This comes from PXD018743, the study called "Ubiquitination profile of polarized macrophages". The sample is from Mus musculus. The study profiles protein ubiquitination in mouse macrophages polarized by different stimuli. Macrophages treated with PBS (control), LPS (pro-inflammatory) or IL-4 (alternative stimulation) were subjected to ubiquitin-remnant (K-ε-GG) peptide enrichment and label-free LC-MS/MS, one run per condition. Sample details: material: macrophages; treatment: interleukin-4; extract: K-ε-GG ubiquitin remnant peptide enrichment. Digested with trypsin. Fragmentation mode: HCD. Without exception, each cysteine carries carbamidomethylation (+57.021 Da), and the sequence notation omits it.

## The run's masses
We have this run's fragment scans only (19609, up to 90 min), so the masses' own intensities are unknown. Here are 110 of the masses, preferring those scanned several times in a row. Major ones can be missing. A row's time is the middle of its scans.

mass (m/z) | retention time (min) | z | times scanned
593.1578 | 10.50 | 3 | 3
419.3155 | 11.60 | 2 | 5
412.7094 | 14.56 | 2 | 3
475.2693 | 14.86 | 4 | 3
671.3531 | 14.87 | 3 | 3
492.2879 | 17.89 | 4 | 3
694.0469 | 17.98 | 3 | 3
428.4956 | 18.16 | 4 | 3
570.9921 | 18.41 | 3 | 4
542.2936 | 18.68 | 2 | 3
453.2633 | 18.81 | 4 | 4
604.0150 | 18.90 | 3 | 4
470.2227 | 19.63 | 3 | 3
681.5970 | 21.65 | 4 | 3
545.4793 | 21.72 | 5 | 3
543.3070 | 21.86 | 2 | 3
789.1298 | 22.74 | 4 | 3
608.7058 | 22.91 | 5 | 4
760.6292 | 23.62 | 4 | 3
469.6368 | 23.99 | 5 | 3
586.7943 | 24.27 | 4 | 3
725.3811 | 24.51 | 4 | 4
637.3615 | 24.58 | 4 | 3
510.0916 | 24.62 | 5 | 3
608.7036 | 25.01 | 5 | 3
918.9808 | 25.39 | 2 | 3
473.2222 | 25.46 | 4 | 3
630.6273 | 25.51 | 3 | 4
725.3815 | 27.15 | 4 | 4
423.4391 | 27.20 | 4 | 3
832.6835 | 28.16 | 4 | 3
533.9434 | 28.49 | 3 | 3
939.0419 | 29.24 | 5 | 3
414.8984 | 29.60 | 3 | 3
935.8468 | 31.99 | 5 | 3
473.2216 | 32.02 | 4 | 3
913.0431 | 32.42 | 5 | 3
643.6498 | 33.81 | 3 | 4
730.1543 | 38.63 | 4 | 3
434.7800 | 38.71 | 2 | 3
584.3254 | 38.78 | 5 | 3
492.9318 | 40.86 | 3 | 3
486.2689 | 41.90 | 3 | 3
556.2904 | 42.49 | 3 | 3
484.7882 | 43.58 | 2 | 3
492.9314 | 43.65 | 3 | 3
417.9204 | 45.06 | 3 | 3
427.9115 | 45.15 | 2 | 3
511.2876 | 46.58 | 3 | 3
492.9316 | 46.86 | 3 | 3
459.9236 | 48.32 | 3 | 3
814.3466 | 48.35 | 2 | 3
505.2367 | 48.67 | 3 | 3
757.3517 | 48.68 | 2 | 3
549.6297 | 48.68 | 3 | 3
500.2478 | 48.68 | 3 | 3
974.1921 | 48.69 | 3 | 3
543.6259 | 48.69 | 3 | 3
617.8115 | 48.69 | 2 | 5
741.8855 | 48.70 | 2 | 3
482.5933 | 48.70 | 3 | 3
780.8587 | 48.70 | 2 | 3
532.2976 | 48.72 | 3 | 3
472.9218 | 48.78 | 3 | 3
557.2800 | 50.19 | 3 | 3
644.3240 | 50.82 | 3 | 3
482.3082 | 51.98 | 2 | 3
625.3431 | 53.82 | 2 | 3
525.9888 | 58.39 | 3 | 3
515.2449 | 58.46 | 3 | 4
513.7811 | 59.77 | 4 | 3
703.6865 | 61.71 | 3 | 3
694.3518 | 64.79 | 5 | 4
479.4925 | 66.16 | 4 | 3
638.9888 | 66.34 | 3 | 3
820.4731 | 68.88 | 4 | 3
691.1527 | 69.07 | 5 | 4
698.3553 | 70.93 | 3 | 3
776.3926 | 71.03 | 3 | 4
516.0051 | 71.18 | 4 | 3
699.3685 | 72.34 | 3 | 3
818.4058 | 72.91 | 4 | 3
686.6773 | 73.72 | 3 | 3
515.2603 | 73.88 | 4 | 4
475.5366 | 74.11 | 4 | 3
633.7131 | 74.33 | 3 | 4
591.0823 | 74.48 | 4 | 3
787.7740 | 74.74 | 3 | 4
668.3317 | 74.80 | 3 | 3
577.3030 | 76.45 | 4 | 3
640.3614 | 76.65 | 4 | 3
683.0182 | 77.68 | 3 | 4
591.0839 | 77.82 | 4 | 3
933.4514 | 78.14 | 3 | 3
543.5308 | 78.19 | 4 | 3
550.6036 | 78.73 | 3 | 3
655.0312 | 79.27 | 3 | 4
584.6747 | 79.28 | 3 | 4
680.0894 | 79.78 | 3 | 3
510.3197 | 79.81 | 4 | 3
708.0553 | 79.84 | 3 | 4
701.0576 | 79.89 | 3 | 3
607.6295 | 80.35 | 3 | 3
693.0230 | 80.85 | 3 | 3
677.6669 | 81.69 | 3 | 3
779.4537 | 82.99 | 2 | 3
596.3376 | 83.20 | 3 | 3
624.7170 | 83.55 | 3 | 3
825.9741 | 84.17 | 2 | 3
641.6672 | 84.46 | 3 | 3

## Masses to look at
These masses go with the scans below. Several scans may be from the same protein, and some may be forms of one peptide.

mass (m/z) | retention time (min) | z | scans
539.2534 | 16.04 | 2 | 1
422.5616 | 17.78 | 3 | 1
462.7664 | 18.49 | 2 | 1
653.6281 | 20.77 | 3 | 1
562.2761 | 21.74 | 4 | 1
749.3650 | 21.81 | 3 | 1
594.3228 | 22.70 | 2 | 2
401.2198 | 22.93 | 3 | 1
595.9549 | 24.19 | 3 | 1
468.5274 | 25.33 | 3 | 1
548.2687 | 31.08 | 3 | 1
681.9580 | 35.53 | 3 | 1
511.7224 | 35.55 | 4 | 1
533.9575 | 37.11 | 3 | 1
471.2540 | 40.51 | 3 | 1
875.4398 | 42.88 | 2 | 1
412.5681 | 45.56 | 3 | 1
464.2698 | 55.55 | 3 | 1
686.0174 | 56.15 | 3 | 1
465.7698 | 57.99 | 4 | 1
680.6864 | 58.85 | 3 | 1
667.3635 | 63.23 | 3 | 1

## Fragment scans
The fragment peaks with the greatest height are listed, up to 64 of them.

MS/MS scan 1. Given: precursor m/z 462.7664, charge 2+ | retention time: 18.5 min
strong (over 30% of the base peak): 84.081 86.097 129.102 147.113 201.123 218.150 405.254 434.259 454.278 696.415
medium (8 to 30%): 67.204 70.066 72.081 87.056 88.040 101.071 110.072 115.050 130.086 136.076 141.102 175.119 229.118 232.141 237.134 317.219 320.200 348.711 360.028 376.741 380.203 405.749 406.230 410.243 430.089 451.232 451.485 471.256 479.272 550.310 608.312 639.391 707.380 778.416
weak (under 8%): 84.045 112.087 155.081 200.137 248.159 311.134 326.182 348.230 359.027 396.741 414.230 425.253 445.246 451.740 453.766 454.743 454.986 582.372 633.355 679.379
Annotation: y1 at 147.113 | y2 at 218.150 | y3 at 317.219 | y4 at 454.278 | y5 at 696.415 | y5 2+ at 348.711 | y6 2+ at 405.254 | b2 at 229.118 | b3 at 471.256 | b4 at 608.312 | b5 at 707.380 | b6 at 778.416 | y1-H2O at 129.102 | y1-NH3 at 130.086 | y2-H2O at 200.137 | y6-NH3 2+ at 396.741 | a1 at 88.040 | a2 at 201.123 | p-H2O 2+ at 453.766 | int. HV at 237.134 | int. K(gg)H at 380.203 | int. K(gg)HV at 479.272 | int. K(gg)HVA at 550.310 | V immonium at 72.081 | K-NH3 immonium at 84.081 | L/I immonium at 86.097 | H immonium at 110.072
Sequence: DLK(gg)HVAK - 0.99
Protein: T-complex protein 1 subunit alpha (Tcp1, P11983)

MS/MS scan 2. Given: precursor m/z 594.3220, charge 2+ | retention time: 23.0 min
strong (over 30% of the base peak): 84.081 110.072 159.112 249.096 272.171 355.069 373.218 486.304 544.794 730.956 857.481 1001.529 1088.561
Annotation: y2 at 272.171 | y3 at 373.218 | y4 at 486.304 | y6 at 857.481 | y8 at 1001.529 | y9 at 1088.561 | y9 2+ at 544.794 | a2 at 159.112
Sequence: VSGSEK(gg)ITPR - 0.99
Protein: Anoctamin-6 (Ano6, Q6P9J9)

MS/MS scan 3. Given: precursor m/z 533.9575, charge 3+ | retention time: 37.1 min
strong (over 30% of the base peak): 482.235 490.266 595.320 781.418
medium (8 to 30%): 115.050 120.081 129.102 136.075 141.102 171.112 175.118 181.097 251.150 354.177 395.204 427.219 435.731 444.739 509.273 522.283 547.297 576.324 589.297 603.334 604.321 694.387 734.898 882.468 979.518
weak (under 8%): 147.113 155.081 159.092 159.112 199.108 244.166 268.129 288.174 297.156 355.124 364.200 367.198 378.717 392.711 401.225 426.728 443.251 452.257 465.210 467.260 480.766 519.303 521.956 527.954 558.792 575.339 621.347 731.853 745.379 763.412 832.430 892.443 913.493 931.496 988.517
Annotation: y1 at 175.118 | y3 at 395.204 | y4 at 482.235 | y5 at 595.320 | y6 at 694.387 | y7 at 781.418 | y8 at 882.468 | y9 at 979.518 | y9 2+ at 490.266 | y10 2+ at 558.792 | b4 at 621.347 | b10 2+ at 603.334 | y4-NH3 at 465.210 | y7-H2O at 763.412 | b2-NH3 at 354.177 | b3-NH3 at 467.260 | b4-NH3 at 604.321 | b6-H2O 2+ at 401.225 | b7-H2O 2+ at 444.739 | b8-NH3 at 988.517 | p-H2O 3+ at 527.954 | int. PT-CO at 171.112 | int. PT-H2O at 181.097 | int. PT at 199.108 | int. IH at 251.150 | Y immonium at 136.075
Sequence: QK(gg)IHPTSVISGYR - 0.99
Protein: T-complex protein 1 subunit alpha (Tcp1, P11983)

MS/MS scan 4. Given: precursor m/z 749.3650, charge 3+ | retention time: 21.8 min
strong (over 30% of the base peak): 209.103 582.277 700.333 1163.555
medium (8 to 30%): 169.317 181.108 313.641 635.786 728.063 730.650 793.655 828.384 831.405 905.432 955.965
Annotation: y7 at 700.333 | y8 at 828.384 | y11 at 1163.555 | y11 2+ at 582.277 | y15 2+ at 831.405 | b2 at 209.103 | a2 at 181.108
Sequence: HAQTFGAK(gg)QPTHQGGPAQDR - 0.90
Protein: Superkiller complex protein 2 (Skic2, Q6NZR5)

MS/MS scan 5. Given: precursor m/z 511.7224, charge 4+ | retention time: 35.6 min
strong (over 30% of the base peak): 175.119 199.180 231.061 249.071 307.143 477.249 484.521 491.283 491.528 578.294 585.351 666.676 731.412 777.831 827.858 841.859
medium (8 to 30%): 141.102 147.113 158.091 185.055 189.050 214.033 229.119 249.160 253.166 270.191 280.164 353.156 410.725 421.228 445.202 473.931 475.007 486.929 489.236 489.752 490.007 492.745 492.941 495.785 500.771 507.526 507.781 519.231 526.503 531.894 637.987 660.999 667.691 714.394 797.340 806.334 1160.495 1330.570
Annotation: y2 at 249.071 | b2 at 231.061 | b11 at 1330.570 | b13 2+ at 777.831 | b14 2+ at 806.334 | b15 2+ at 841.859 | b14-H2O 2+ at 797.340 | a3 at 445.202 | int. HSGA at 353.156
Sequence: DDK(gg)HGSYENAVHSGALDD - 0.90
Protein: T-complex protein 1 subunit alpha (Tcp1, P11983)

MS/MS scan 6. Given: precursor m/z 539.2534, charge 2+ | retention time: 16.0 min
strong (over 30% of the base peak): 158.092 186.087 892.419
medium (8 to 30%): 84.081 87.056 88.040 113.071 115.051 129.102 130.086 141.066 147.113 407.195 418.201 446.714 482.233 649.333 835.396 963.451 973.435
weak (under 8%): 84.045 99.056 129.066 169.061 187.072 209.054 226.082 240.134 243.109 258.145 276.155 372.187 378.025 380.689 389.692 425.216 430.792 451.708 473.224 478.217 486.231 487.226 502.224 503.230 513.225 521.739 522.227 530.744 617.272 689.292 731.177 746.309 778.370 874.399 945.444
Annotation: y1 at 147.113 | y2 at 276.155 | y3 at 407.195 | y4 at 649.333 | y5 at 778.370 | y5 2+ at 389.692 | y6 at 835.396 | y6 2+ at 418.201 | y7 at 892.419 | y7 2+ at 446.714 | y8 at 963.451 | y8 2+ at 482.233 | b2 at 186.087 | b3 at 243.109 | y1-H2O at 129.102 | y1-NH3 at 130.086 | y2-H2O at 258.145 | y5-H2O 2+ at 380.689 | y8-H2O at 945.444 | y8-H2O 2+ at 473.224 | b2-NH3 at 169.061 | b3-NH3 at 226.082 | a1 at 87.056 | a2 at 158.092 | p-NH3 2+ at 530.744 | int. GG at 115.051 | int. AG at 129.066 | int. GE at 187.072 | int. EK(gg) at 372.187 | int. GGEK(gg) at 486.231 | int. EK(gg)M at 503.230 | E-H2O immonium at 84.045 | K-NH3 immonium at 84.081
Sequence: NAGGEK(gg)MEK - 0.99
Protein: Monocarboxylate transporter 10 (Slc16a10, Q3U9N9)

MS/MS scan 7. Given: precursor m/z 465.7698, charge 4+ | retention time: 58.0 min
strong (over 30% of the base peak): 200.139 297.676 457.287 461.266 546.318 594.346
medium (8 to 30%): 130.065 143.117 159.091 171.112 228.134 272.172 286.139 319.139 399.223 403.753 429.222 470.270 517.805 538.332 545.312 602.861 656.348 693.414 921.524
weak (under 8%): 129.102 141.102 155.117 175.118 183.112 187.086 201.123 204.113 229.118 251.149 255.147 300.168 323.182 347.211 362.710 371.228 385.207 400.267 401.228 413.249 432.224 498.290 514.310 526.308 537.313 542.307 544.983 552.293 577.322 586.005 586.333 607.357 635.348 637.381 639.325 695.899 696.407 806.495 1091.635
Annotation: y1 at 175.118 | y2 at 272.172 | y3 at 400.267 | y4 at 457.287 | y5 at 594.346 | y5 2+ at 297.676 | y6 at 693.414 | y6 2+ at 347.211 | y7 at 806.495 | y7 2+ at 403.753 | y8 at 921.524 | y8 2+ at 461.266 | y9 2+ at 517.805 | y10 at 1091.635 | y10 2+ at 546.318 | y11 2+ at 602.861 | y12 2+ at 695.899 | y13 3+ at 544.983 | b2 at 228.134 | b3 at 470.270 | b4 at 656.348 | y2-NH3 at 255.147 | y5-NH3 at 577.322 | y10-H2O 2+ at 537.313 | b4-NH3 at 639.325 | a2 at 200.139 | int. IG-CO at 143.117 | int. IG at 171.112 | int. LD-CO at 201.123 | int. LD at 229.118 | int. GLD at 286.139 | int. WI at 300.168 | int. HGK at 323.182 | int. IGLD at 399.223 | int. K(gg)W-CO at 401.228 | int. K(gg)W at 429.222 | int. LK(gg)W at 542.307 | W immonium at 159.091 | y12 2+ isotope at 696.407
Sequence: NLK(gg)WIGLDLVHGKPR - 0.99
Protein: T-complex protein 1 subunit alpha (Tcp1, P11983)

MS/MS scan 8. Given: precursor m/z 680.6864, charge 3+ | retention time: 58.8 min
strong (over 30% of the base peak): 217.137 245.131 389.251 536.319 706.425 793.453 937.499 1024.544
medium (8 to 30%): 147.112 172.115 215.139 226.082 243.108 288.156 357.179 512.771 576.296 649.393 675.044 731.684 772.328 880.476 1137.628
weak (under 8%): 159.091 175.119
Annotation: y1 at 147.112 | y2 at 389.251 | y3 at 536.319 | y4 at 649.393 | y5 at 706.425 | y6 at 793.453 | y7 at 880.476 | y8 at 937.499 | y9 at 1024.544 | y9 2+ at 512.771 | y10 at 1137.628 | b2 at 245.131 | b7-H2O at 772.328 | a2 at 217.137 | int. NQ at 243.108 | int. SSL at 288.156
Sequence: MLENQSSLLSGSSGIFK(gg)K - 0.99
Protein: Monocarboxylate transporter 10 (Slc16a10, Q3U9N9)

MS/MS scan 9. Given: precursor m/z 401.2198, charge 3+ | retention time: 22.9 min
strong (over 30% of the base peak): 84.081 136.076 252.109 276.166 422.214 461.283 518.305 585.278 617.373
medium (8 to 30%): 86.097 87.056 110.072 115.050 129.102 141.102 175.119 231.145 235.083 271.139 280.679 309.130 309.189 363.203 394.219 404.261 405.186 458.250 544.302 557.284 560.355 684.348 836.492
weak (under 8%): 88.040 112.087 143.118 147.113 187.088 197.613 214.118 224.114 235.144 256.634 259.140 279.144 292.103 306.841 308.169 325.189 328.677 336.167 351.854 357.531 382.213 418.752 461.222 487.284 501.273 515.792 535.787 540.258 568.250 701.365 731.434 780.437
Annotation: y1 at 175.119 | y2 at 276.166 | y3 at 518.305 | y4 at 617.373 | y4 2+ at 309.189 | y5 at 780.437 | y8 2+ at 544.302 | y8 3+ at 363.203 | b2 at 252.109 | b3 at 309.130 | b4 at 422.214 | b5 at 585.278 | b6 at 684.348 | y2-NH3 at 259.140 | y3-NH3 at 501.273 | y5-NH3 2+ at 382.213 | y8-NH3 2+ at 535.787 | b2-NH3 at 235.083 | b3-NH3 at 292.103 | b4-NH3 at 405.186 | b5-NH3 at 568.250 | a1 at 87.056 | a2 at 224.114 | a4 at 394.219 | a5 at 557.284 | int. HGL at 308.169 | L/I immonium at 86.097 | H immonium at 110.072 | R-NH3 immonium at 112.087 | Y immonium at 136.076
Sequence: NHGLYVK(gg)TR - 0.99
Protein: Neutral alpha-glucosidase AB (Ganab, Q8BHN3)

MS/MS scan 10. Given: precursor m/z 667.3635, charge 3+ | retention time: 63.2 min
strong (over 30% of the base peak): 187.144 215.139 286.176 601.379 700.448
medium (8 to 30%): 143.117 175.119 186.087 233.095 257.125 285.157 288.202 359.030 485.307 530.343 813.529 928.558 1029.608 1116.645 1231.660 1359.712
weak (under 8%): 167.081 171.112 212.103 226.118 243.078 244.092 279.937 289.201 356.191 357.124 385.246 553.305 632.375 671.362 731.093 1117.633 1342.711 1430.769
Annotation: y1 at 175.119 | y2 at 288.202 | y3 at 530.343 | y4 at 601.379 | y5 at 700.448 | y6 at 813.529 | y7 at 928.558 | y8 at 1029.608 | y9 at 1116.645 | y10 at 1231.660 | y11 at 1359.712 | y12 at 1430.769 | b2 at 215.139 | b3 at 286.176 | b4 at 385.246 | y11-NH3 at 1342.711 | y11-H2O 2+ at 671.362 | b6-NH3 at 553.305 | a2 at 187.144 | int. AV-CO at 143.117 | int. AV at 171.112 | int. NA at 186.087 | int. QD at 244.092 | int. NAA at 257.125 | int. AVN at 285.157 | int. AVNA at 356.191
Sequence: TLAVNAAQDSTDLVAK(gg)LR - 0.99
Protein: T-complex protein 1 subunit alpha (Tcp1, P11983)

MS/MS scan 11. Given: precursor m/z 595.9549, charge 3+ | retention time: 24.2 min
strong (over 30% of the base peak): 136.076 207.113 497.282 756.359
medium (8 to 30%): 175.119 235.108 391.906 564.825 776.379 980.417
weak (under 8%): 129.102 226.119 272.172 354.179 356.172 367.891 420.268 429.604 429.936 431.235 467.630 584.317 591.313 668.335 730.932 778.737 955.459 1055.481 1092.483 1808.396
Annotation: y1 at 175.119 | y2 at 272.172 | y4 at 497.282 | y7 at 756.359 | y9 at 955.459 | y13 2+ at 776.379 | b2 at 235.108 | a2 at 207.113 | int. PQ at 226.119 | int. PEK(gg)QA at 668.335 | Y immonium at 136.076
Sequence: YAPEK(gg)QAQGSDPQPR - 0.90
Protein: Sphingomyelin phosphodiesterase 4 (Smpd4, Q6ZPR5)

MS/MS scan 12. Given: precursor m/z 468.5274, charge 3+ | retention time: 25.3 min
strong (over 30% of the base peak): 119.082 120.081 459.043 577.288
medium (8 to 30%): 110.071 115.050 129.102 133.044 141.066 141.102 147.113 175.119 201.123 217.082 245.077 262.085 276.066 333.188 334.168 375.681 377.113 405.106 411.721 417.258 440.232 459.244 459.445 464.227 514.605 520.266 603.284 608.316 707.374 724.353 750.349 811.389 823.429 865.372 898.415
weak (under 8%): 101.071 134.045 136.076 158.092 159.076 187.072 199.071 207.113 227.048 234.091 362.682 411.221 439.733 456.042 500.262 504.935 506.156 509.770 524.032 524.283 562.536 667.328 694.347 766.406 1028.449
Annotation: y1 at 175.119 | y2 at 417.258 | y3 at 577.288 | y4 at 724.353 | y4 2+ at 362.682 | y5 at 811.389 | y6 at 898.415 | b2 at 262.085 | b3 at 377.113 | b4 at 506.156 | y1-NH3 at 158.092 | a2 at 234.091 | int. CDE at 405.106 | F immonium at 120.081 | C(cam) immonium at 133.044
Sequence: TCDESSFCK(gg)R - 0.99
Protein: Neutral alpha-glucosidase AB (Ganab, Q8BHN3)

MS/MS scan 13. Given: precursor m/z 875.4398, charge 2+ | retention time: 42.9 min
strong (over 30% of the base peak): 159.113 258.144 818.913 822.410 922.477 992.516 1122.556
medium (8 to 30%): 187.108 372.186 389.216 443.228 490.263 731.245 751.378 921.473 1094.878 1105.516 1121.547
Annotation: y3 at 389.216 | y4 at 490.263 | y6 at 751.378 | y7 at 822.410 | y8 at 921.473 | y9 at 992.516 | y10 at 1121.547 | b2 at 187.108 | b3 at 258.144 | y3-NH3 at 372.186 | a2 at 159.113 | int. AEK(gg) at 443.228 | y8 isotope at 922.477 | y10 isotope at 1122.556
Sequence: SVAEK(gg)EAVANFTNQK - 0.99
Protein: BMP-2-inducible protein kinase (Bmp2k, Q91Z96)

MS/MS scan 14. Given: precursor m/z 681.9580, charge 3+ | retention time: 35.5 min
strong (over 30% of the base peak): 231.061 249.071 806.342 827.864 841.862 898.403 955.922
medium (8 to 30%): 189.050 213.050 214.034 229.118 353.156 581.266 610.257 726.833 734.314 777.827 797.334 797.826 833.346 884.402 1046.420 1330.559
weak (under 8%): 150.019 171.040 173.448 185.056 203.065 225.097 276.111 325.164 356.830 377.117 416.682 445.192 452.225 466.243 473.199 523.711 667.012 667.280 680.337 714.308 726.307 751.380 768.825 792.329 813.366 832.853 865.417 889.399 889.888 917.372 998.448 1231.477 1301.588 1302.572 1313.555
The same neutral mass as scan 5, at another charge and at about the same time. The peaks in common include that scan's b2, b11, b13 2+, b14 2+, b15 2+ and y2.
Annotation: y2 at 249.071 | y7 at 714.308 | y8 at 813.366 | y9 at 884.402 | y10 at 998.448 | b2 at 231.061 | b3 at 473.199 | b4 at 610.257 | b5 at 667.280 | b7 at 917.372 | b8 at 1046.420 | b8 2+ at 523.711 | b10 at 1231.477 | b11 at 1330.559 | b12 2+ at 734.314 | b13 2+ at 777.827 | b14 2+ at 806.342 | b15 2+ at 841.862 | b16 2+ at 898.403 | b17 2+ at 955.922 | b2-H2O at 213.050 | b11-NH3 at 1313.555 | b13-H2O 2+ at 768.825 | b14-H2O 2+ at 797.334 | b14-NH3 2+ at 797.826 | b15-H2O 2+ at 832.853 | b15-NH3 2+ at 833.346 | b16-H2O 2+ at 889.399 | b16-NH3 2+ at 889.888 | a2 at 203.065 | a11 at 1302.572 | int. HS at 225.097 | int. LD at 229.118 | int. HSGA at 353.156
Sequence: DDK(gg)HGSYENAVHSGALDD - 0.99
Protein: T-complex protein 1 subunit alpha (Tcp1, P11983)

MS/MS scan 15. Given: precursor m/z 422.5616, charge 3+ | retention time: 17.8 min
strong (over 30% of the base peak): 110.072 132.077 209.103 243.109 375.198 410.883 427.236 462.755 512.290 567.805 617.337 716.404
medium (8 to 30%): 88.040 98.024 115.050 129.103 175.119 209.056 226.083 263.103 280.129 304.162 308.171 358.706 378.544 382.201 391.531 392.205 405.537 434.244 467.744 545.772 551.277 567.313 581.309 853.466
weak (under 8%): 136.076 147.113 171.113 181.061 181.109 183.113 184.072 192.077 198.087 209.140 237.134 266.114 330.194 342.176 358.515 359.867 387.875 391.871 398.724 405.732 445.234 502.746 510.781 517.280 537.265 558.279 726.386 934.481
Annotation: y1 at 175.119 | y2 at 304.162 | y3 at 375.198 | y4 at 617.337 | y5 at 716.404 | y5 2+ at 358.706 | y6 at 853.466 | y6 2+ at 427.236 | y7 2+ at 462.755 | y8 2+ at 512.290 | b2 at 243.109 | b3 at 342.176 | y9-H2O 2+ at 567.313 | y9-NH3 2+ at 567.805 | b2-NH3 at 226.083 | int. VA at 171.113 | int. AH-CO at 181.109 | int. AH at 209.103 | int. HV-CO at 209.140 | int. HV at 237.134 | int. VAH at 308.171 | H immonium at 110.072
Sequence: NQVAHVK(gg)AER - 0.99
Protein: Serine/threonine-protein kinase LATS1 (Lats1, Q8BYR2) (or a close relative)

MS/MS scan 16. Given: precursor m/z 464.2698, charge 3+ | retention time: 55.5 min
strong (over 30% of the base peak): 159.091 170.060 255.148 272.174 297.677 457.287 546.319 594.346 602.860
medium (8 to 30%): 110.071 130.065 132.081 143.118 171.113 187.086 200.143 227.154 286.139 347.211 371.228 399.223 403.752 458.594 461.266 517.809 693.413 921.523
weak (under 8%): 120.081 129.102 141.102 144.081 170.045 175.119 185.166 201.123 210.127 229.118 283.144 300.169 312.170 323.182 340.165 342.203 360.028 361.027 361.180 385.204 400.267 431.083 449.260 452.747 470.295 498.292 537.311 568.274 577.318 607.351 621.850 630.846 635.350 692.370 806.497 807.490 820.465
Against scan 7, this peptide measures about 469.26 Da lighter. Recurring here: that scan's y6 2+, y7, y7 2+, y8, y8 2+, y9 2+, y10 2+ and y11 2+.
Annotation: y1 at 175.119 | y2 at 272.174 | y3 at 400.267 | y4 at 457.287 | y5 at 594.346 | y5 2+ at 297.677 | y6 at 693.413 | y6 2+ at 347.211 | y7 at 806.497 | y7 2+ at 403.752 | y8 at 921.523 | y8 2+ at 461.266 | y9 2+ at 517.809 | y10 2+ at 546.319 | y11 2+ at 602.860 | b2 at 300.169 | y5-NH3 at 577.318 | y10-H2O 2+ at 537.311 | p-NH3 3+ at 458.594 | int. IG-CO at 143.118 | int. IG at 171.113 | int. LD-CO at 201.123 | int. LD at 229.118 | int. GLD at 286.139 | int. HGK at 323.182 | int. LDL at 342.203 | int. IGLD at 399.223 | H immonium at 110.071 | W immonium at 159.091
Sequence: WIGLDLVHGKPR - 0.99
Protein: T-complex protein 1 subunit alpha (Tcp1, P11983)

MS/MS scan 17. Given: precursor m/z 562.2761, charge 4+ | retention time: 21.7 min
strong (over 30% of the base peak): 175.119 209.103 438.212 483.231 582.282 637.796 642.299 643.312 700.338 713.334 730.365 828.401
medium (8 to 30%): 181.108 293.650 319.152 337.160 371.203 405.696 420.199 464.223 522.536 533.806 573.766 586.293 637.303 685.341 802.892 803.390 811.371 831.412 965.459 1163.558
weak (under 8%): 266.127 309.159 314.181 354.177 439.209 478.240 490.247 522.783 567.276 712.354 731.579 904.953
Same neutral mass as scan 4, in a different charge state and at about the same time. Recurring here: that scan's b2, y7, y8, y11, y11 2+ and y15 2+.
Annotation: y1 at 175.119 | y5 at 586.293 | y5 2+ at 293.650 | y6 at 643.312 | y7 at 700.338 | y8 at 828.401 | y9 at 965.459 | y9 2+ at 483.231 | y11 at 1163.558 | y11 2+ at 582.282 | y14 2+ at 802.892 | y15 2+ at 831.412 | y16 2+ at 904.953 | y17 3+ at 637.303 | b2 at 209.103 | b3 at 337.160 | b4 at 438.212 | b6 at 642.299 | b7 at 713.334 | b8 2+ at 478.240 | y8-NH3 at 811.371 | y8-H2O 2+ at 405.696 | y11-NH3 2+ at 573.766 | y12-NH3 2+ at 637.796 | b3-H2O at 319.152 | b4-H2O at 420.199 | b5-H2O at 567.276 | a2 at 181.108 | a7 at 685.341 | int. HQ at 266.127 | int. AK(gg) at 314.181 | int. GPAQ at 354.177 | int. K(gg)Q at 371.203 | int. QPTH at 464.223
Sequence: HAQTFGAK(gg)QPTHQGGPAQDR - 0.99
Protein: Superkiller complex protein 2 (Skic2, Q6NZR5)

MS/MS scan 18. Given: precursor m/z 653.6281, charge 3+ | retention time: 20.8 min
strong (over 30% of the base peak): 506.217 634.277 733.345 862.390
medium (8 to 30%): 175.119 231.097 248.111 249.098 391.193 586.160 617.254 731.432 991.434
Annotation: y1 at 175.119 | y3 at 391.193 | y4 at 506.217 | y5 at 634.277 | y6 at 733.345 | y7 at 862.390 | y8 at 991.434 | y5-NH3 at 617.254 | b2-H2O at 248.111 | b2-NH3 at 249.098 | int. TE at 231.097
Sequence: QHEEK(gg)TTEEVQDTDR - 0.99
Protein: Protein OS-9 (Os9, Q8K2C7)

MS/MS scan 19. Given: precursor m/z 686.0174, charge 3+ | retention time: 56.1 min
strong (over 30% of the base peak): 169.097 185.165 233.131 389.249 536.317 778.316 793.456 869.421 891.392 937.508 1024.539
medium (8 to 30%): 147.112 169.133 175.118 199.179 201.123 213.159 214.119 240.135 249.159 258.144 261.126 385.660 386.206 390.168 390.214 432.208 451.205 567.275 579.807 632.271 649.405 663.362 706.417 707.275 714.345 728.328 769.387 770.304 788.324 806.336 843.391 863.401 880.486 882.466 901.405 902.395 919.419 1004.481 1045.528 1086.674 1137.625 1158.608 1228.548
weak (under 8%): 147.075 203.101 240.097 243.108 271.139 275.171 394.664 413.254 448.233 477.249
Compared with scan 8, the neutral mass is about 15.99 Da heavier. The peaks in common include that scan's y3, y4, y5, y6, y7, y8, y9 and y10. Shifted by that mass: that scan's b2 to 261.126.
Annotation: y1 at 147.112 | y2 at 389.249 | y3 at 536.317 | y4 at 649.405 | y5 at 706.417 | y6 at 793.456 | y7 at 880.486 | y8 at 937.508 | y9 at 1024.539 | y10 at 1137.625 | b2 at 261.126 | b3 at 390.168 | b5 at 632.271 | b7 at 806.336 | b8 at 919.419 | b7-H2O at 788.324 | b8-H2O at 901.405 | b8-NH3 at 902.395 | a2 at 233.131 | int. SL at 201.123 | int. LSG-H2O at 240.135 | int. NQ at 243.108 | int. LSG at 258.144 | int. FK(gg) at 390.214
Sequence: M(ox)LENQSSLLSGSSGIFK(gg)K - 0.99
Protein: Monocarboxylate transporter 10 (Slc16a10, Q3U9N9)

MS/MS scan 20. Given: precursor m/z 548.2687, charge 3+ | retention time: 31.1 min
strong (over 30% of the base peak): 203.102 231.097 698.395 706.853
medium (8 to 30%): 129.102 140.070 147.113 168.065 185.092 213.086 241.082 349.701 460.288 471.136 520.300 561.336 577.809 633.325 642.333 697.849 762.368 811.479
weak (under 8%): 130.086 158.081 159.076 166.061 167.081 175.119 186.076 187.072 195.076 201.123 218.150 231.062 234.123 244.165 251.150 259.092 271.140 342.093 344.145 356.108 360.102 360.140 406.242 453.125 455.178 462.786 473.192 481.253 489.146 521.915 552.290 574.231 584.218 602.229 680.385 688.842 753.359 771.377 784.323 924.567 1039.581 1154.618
Annotation: y1 at 147.113 | y2 at 218.150 | y3 at 460.288 | y4 at 561.336 | y5 at 698.395 | y5 2+ at 349.701 | y6 at 811.479 | y6 2+ at 406.242 | y7 at 924.567 | y7 2+ at 462.786 | y8 at 1039.581 | y8 2+ at 520.300 | y9 at 1154.618 | y9 2+ at 577.809 | y10 2+ at 642.333 | y11 2+ at 706.853 | y12 2+ at 771.377 | b2 at 231.097 | b3 at 360.140 | y1-H2O at 129.102 | y1-NH3 at 130.086 | y2-NH3 at 201.123 | y5-H2O at 680.385 | y10-H2O 2+ at 633.325 | y11-H2O 2+ at 697.849 | y12-H2O 2+ at 762.368 | b2-H2O at 213.086 | a2 at 203.102 | int. DD at 231.062 | int. EE-H2O at 241.082 | int. IH at 251.150 | int. EE at 259.092 | int. EDD-H2O at 342.093 | int. DDL at 344.145 | int. EDD at 360.102 | int. EDDL at 473.192 | int. HTK(gg) at 481.253 | int. EEDD at 489.146 | int. HTK(gg)A at 552.290
Sequence: TEEEDDLIHTK(gg)AK - 0.99
Protein: Cytokine receptor-like factor 2 (Crlf2, A0A0R4J0F5)

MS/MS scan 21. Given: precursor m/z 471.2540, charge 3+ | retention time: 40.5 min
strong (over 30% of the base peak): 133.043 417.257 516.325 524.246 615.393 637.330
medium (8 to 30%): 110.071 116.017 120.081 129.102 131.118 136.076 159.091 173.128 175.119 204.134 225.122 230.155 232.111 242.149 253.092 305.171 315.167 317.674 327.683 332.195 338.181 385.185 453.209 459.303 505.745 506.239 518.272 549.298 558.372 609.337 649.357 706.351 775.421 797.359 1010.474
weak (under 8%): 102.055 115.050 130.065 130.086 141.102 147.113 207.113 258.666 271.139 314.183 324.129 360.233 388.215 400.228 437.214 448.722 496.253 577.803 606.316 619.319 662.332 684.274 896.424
Annotation: y1 at 175.119 | y2 at 417.257 | y3 at 516.325 | y3 2+ at 258.666 | y4 at 615.393 | y5 at 775.421 | y5 2+ at 388.215 | y9 2+ at 606.316 | b3 at 338.181 | b4 at 453.209 | b5 at 524.246 | b6 at 637.330 | b7 at 797.359 | b8 at 896.424 | b8 2+ at 448.722 | b10 2+ at 619.319 | y2-NH3 at 400.228 | b5-H2O at 506.239 | a2 at 173.128 | a5 at 496.253 | a6 at 609.337 | int. HD at 253.092 | int. HDA at 324.129 | int. LHDA at 437.214 | H immonium at 110.071 | C(cam) immonium at 133.043
Sequence: SLHDALCVVK(gg)R - 0.99
Protein: T-complex protein 1 subunit alpha (Tcp1, P11983)

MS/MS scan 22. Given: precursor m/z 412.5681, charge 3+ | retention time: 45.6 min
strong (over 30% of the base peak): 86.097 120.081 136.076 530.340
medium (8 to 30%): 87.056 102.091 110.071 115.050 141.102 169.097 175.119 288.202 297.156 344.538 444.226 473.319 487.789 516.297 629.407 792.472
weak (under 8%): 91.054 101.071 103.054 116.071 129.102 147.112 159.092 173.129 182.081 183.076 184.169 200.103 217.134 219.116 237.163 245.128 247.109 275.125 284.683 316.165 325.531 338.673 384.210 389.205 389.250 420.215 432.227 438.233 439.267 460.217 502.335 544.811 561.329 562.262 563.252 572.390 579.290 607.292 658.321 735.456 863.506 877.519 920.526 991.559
Annotation: y1 at 175.119 | y2 at 288.202 | y3 at 530.340 | y4 at 629.407 | y5 at 792.472 | y6 at 920.526 | y7 at 991.559 | y8 2+ at 544.811 | b2 at 245.128 | b3 at 316.165 | b4 at 444.226 | b5 at 607.292 | a2 at 217.134 | a5 at 579.290 | int. PA-CO at 141.102 | int. PA at 169.097 | int. AQ at 200.103 | int. PAQ at 297.156 | int. PAQY at 460.217 | L/I immonium at 86.097 | Q immonium at 101.071 | F immonium at 120.081 | Y immonium at 136.076
Sequence: FPAQYVK(gg)LR - 0.99
Protein: Superkiller complex protein 2 (Skic2, Q6NZR5)

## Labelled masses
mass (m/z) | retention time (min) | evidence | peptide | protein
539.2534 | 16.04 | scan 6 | NAGGEK(gg)MEK | Slc16a10
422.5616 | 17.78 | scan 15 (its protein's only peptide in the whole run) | NQVAHVK(gg)AER | Lats1 (or a close relative) (rests on one peptide)
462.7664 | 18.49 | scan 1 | DLK(gg)HVAK | Tcp1
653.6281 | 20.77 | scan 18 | QHEEK(gg)TTEEVQDTDR | Os9
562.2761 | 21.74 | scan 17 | HAQTFGAK(gg)QPTHQGGPAQDR | Skic2
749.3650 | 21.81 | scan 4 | HAQTFGAK(gg)QPTHQGGPAQDR | Skic2
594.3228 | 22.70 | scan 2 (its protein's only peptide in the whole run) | VSGSEK(gg)ITPR | Ano6 (rests on one peptide)
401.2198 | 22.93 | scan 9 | NHGLYVK(gg)TR | Ganab
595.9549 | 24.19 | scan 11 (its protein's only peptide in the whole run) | YAPEK(gg)QAQGSDPQPR | Smpd4 (rests on one peptide)
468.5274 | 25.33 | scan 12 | TCDESSFCK(gg)R | Ganab
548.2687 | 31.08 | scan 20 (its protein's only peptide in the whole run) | TEEEDDLIHTK(gg)AK | Crlf2 (rests on one peptide)
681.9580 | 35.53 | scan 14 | DDK(gg)HGSYENAVHSGALDD | Tcp1
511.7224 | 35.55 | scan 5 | DDK(gg)HGSYENAVHSGALDD | Tcp1
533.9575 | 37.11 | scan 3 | QK(gg)IHPTSVISGYR | Tcp1
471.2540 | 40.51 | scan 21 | SLHDALCVVK(gg)R | Tcp1
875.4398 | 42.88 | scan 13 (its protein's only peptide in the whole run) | SVAEK(gg)EAVANFTNQK | Bmp2k (rests on one peptide)
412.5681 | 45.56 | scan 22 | FPAQYVK(gg)LR | Skic2
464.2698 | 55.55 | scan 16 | WIGLDLVHGKPR | Tcp1
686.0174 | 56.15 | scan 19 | M(ox)LENQSSLLSGSSGIFK(gg)K | Slc16a10
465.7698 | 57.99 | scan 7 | NLK(gg)WIGLDLVHGKPR | Tcp1
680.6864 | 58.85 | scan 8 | MLENQSSLLSGSSGIFK(gg)K | Slc16a10
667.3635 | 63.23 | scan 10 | TLAVNAAQDSTDLVAK(gg)LR | Tcp1

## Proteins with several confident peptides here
- Scans 1, 3, 5, 7, 10, 14, 16 and 21: 7 peptides of T-complex protein 1 subunit alpha (Tcp1, P11983). These scans cover residues 110-122, 315-321, 391-401, 451-468, 482-496 and 539-556 of its 556 residues.
- Scans 4, 17 and 22: 2 peptides of Superkiller complex protein 2 (Skic2, Q6NZR5). These scans cover residues 529-548 and 1018-1026 of its 1244 residues.
- Scans 6, 8 and 19: 2 peptides of Monocarboxylate transporter 10 (Slc16a10, Q3U9N9). These scans cover residues 480-506 of its 512 residues.
- Scans 9 and 12: 2 peptides of Neutral alpha-glucosidase AB (Ganab, Q8BHN3). These scans cover residues 40-49 and 485-493 of its 944 residues.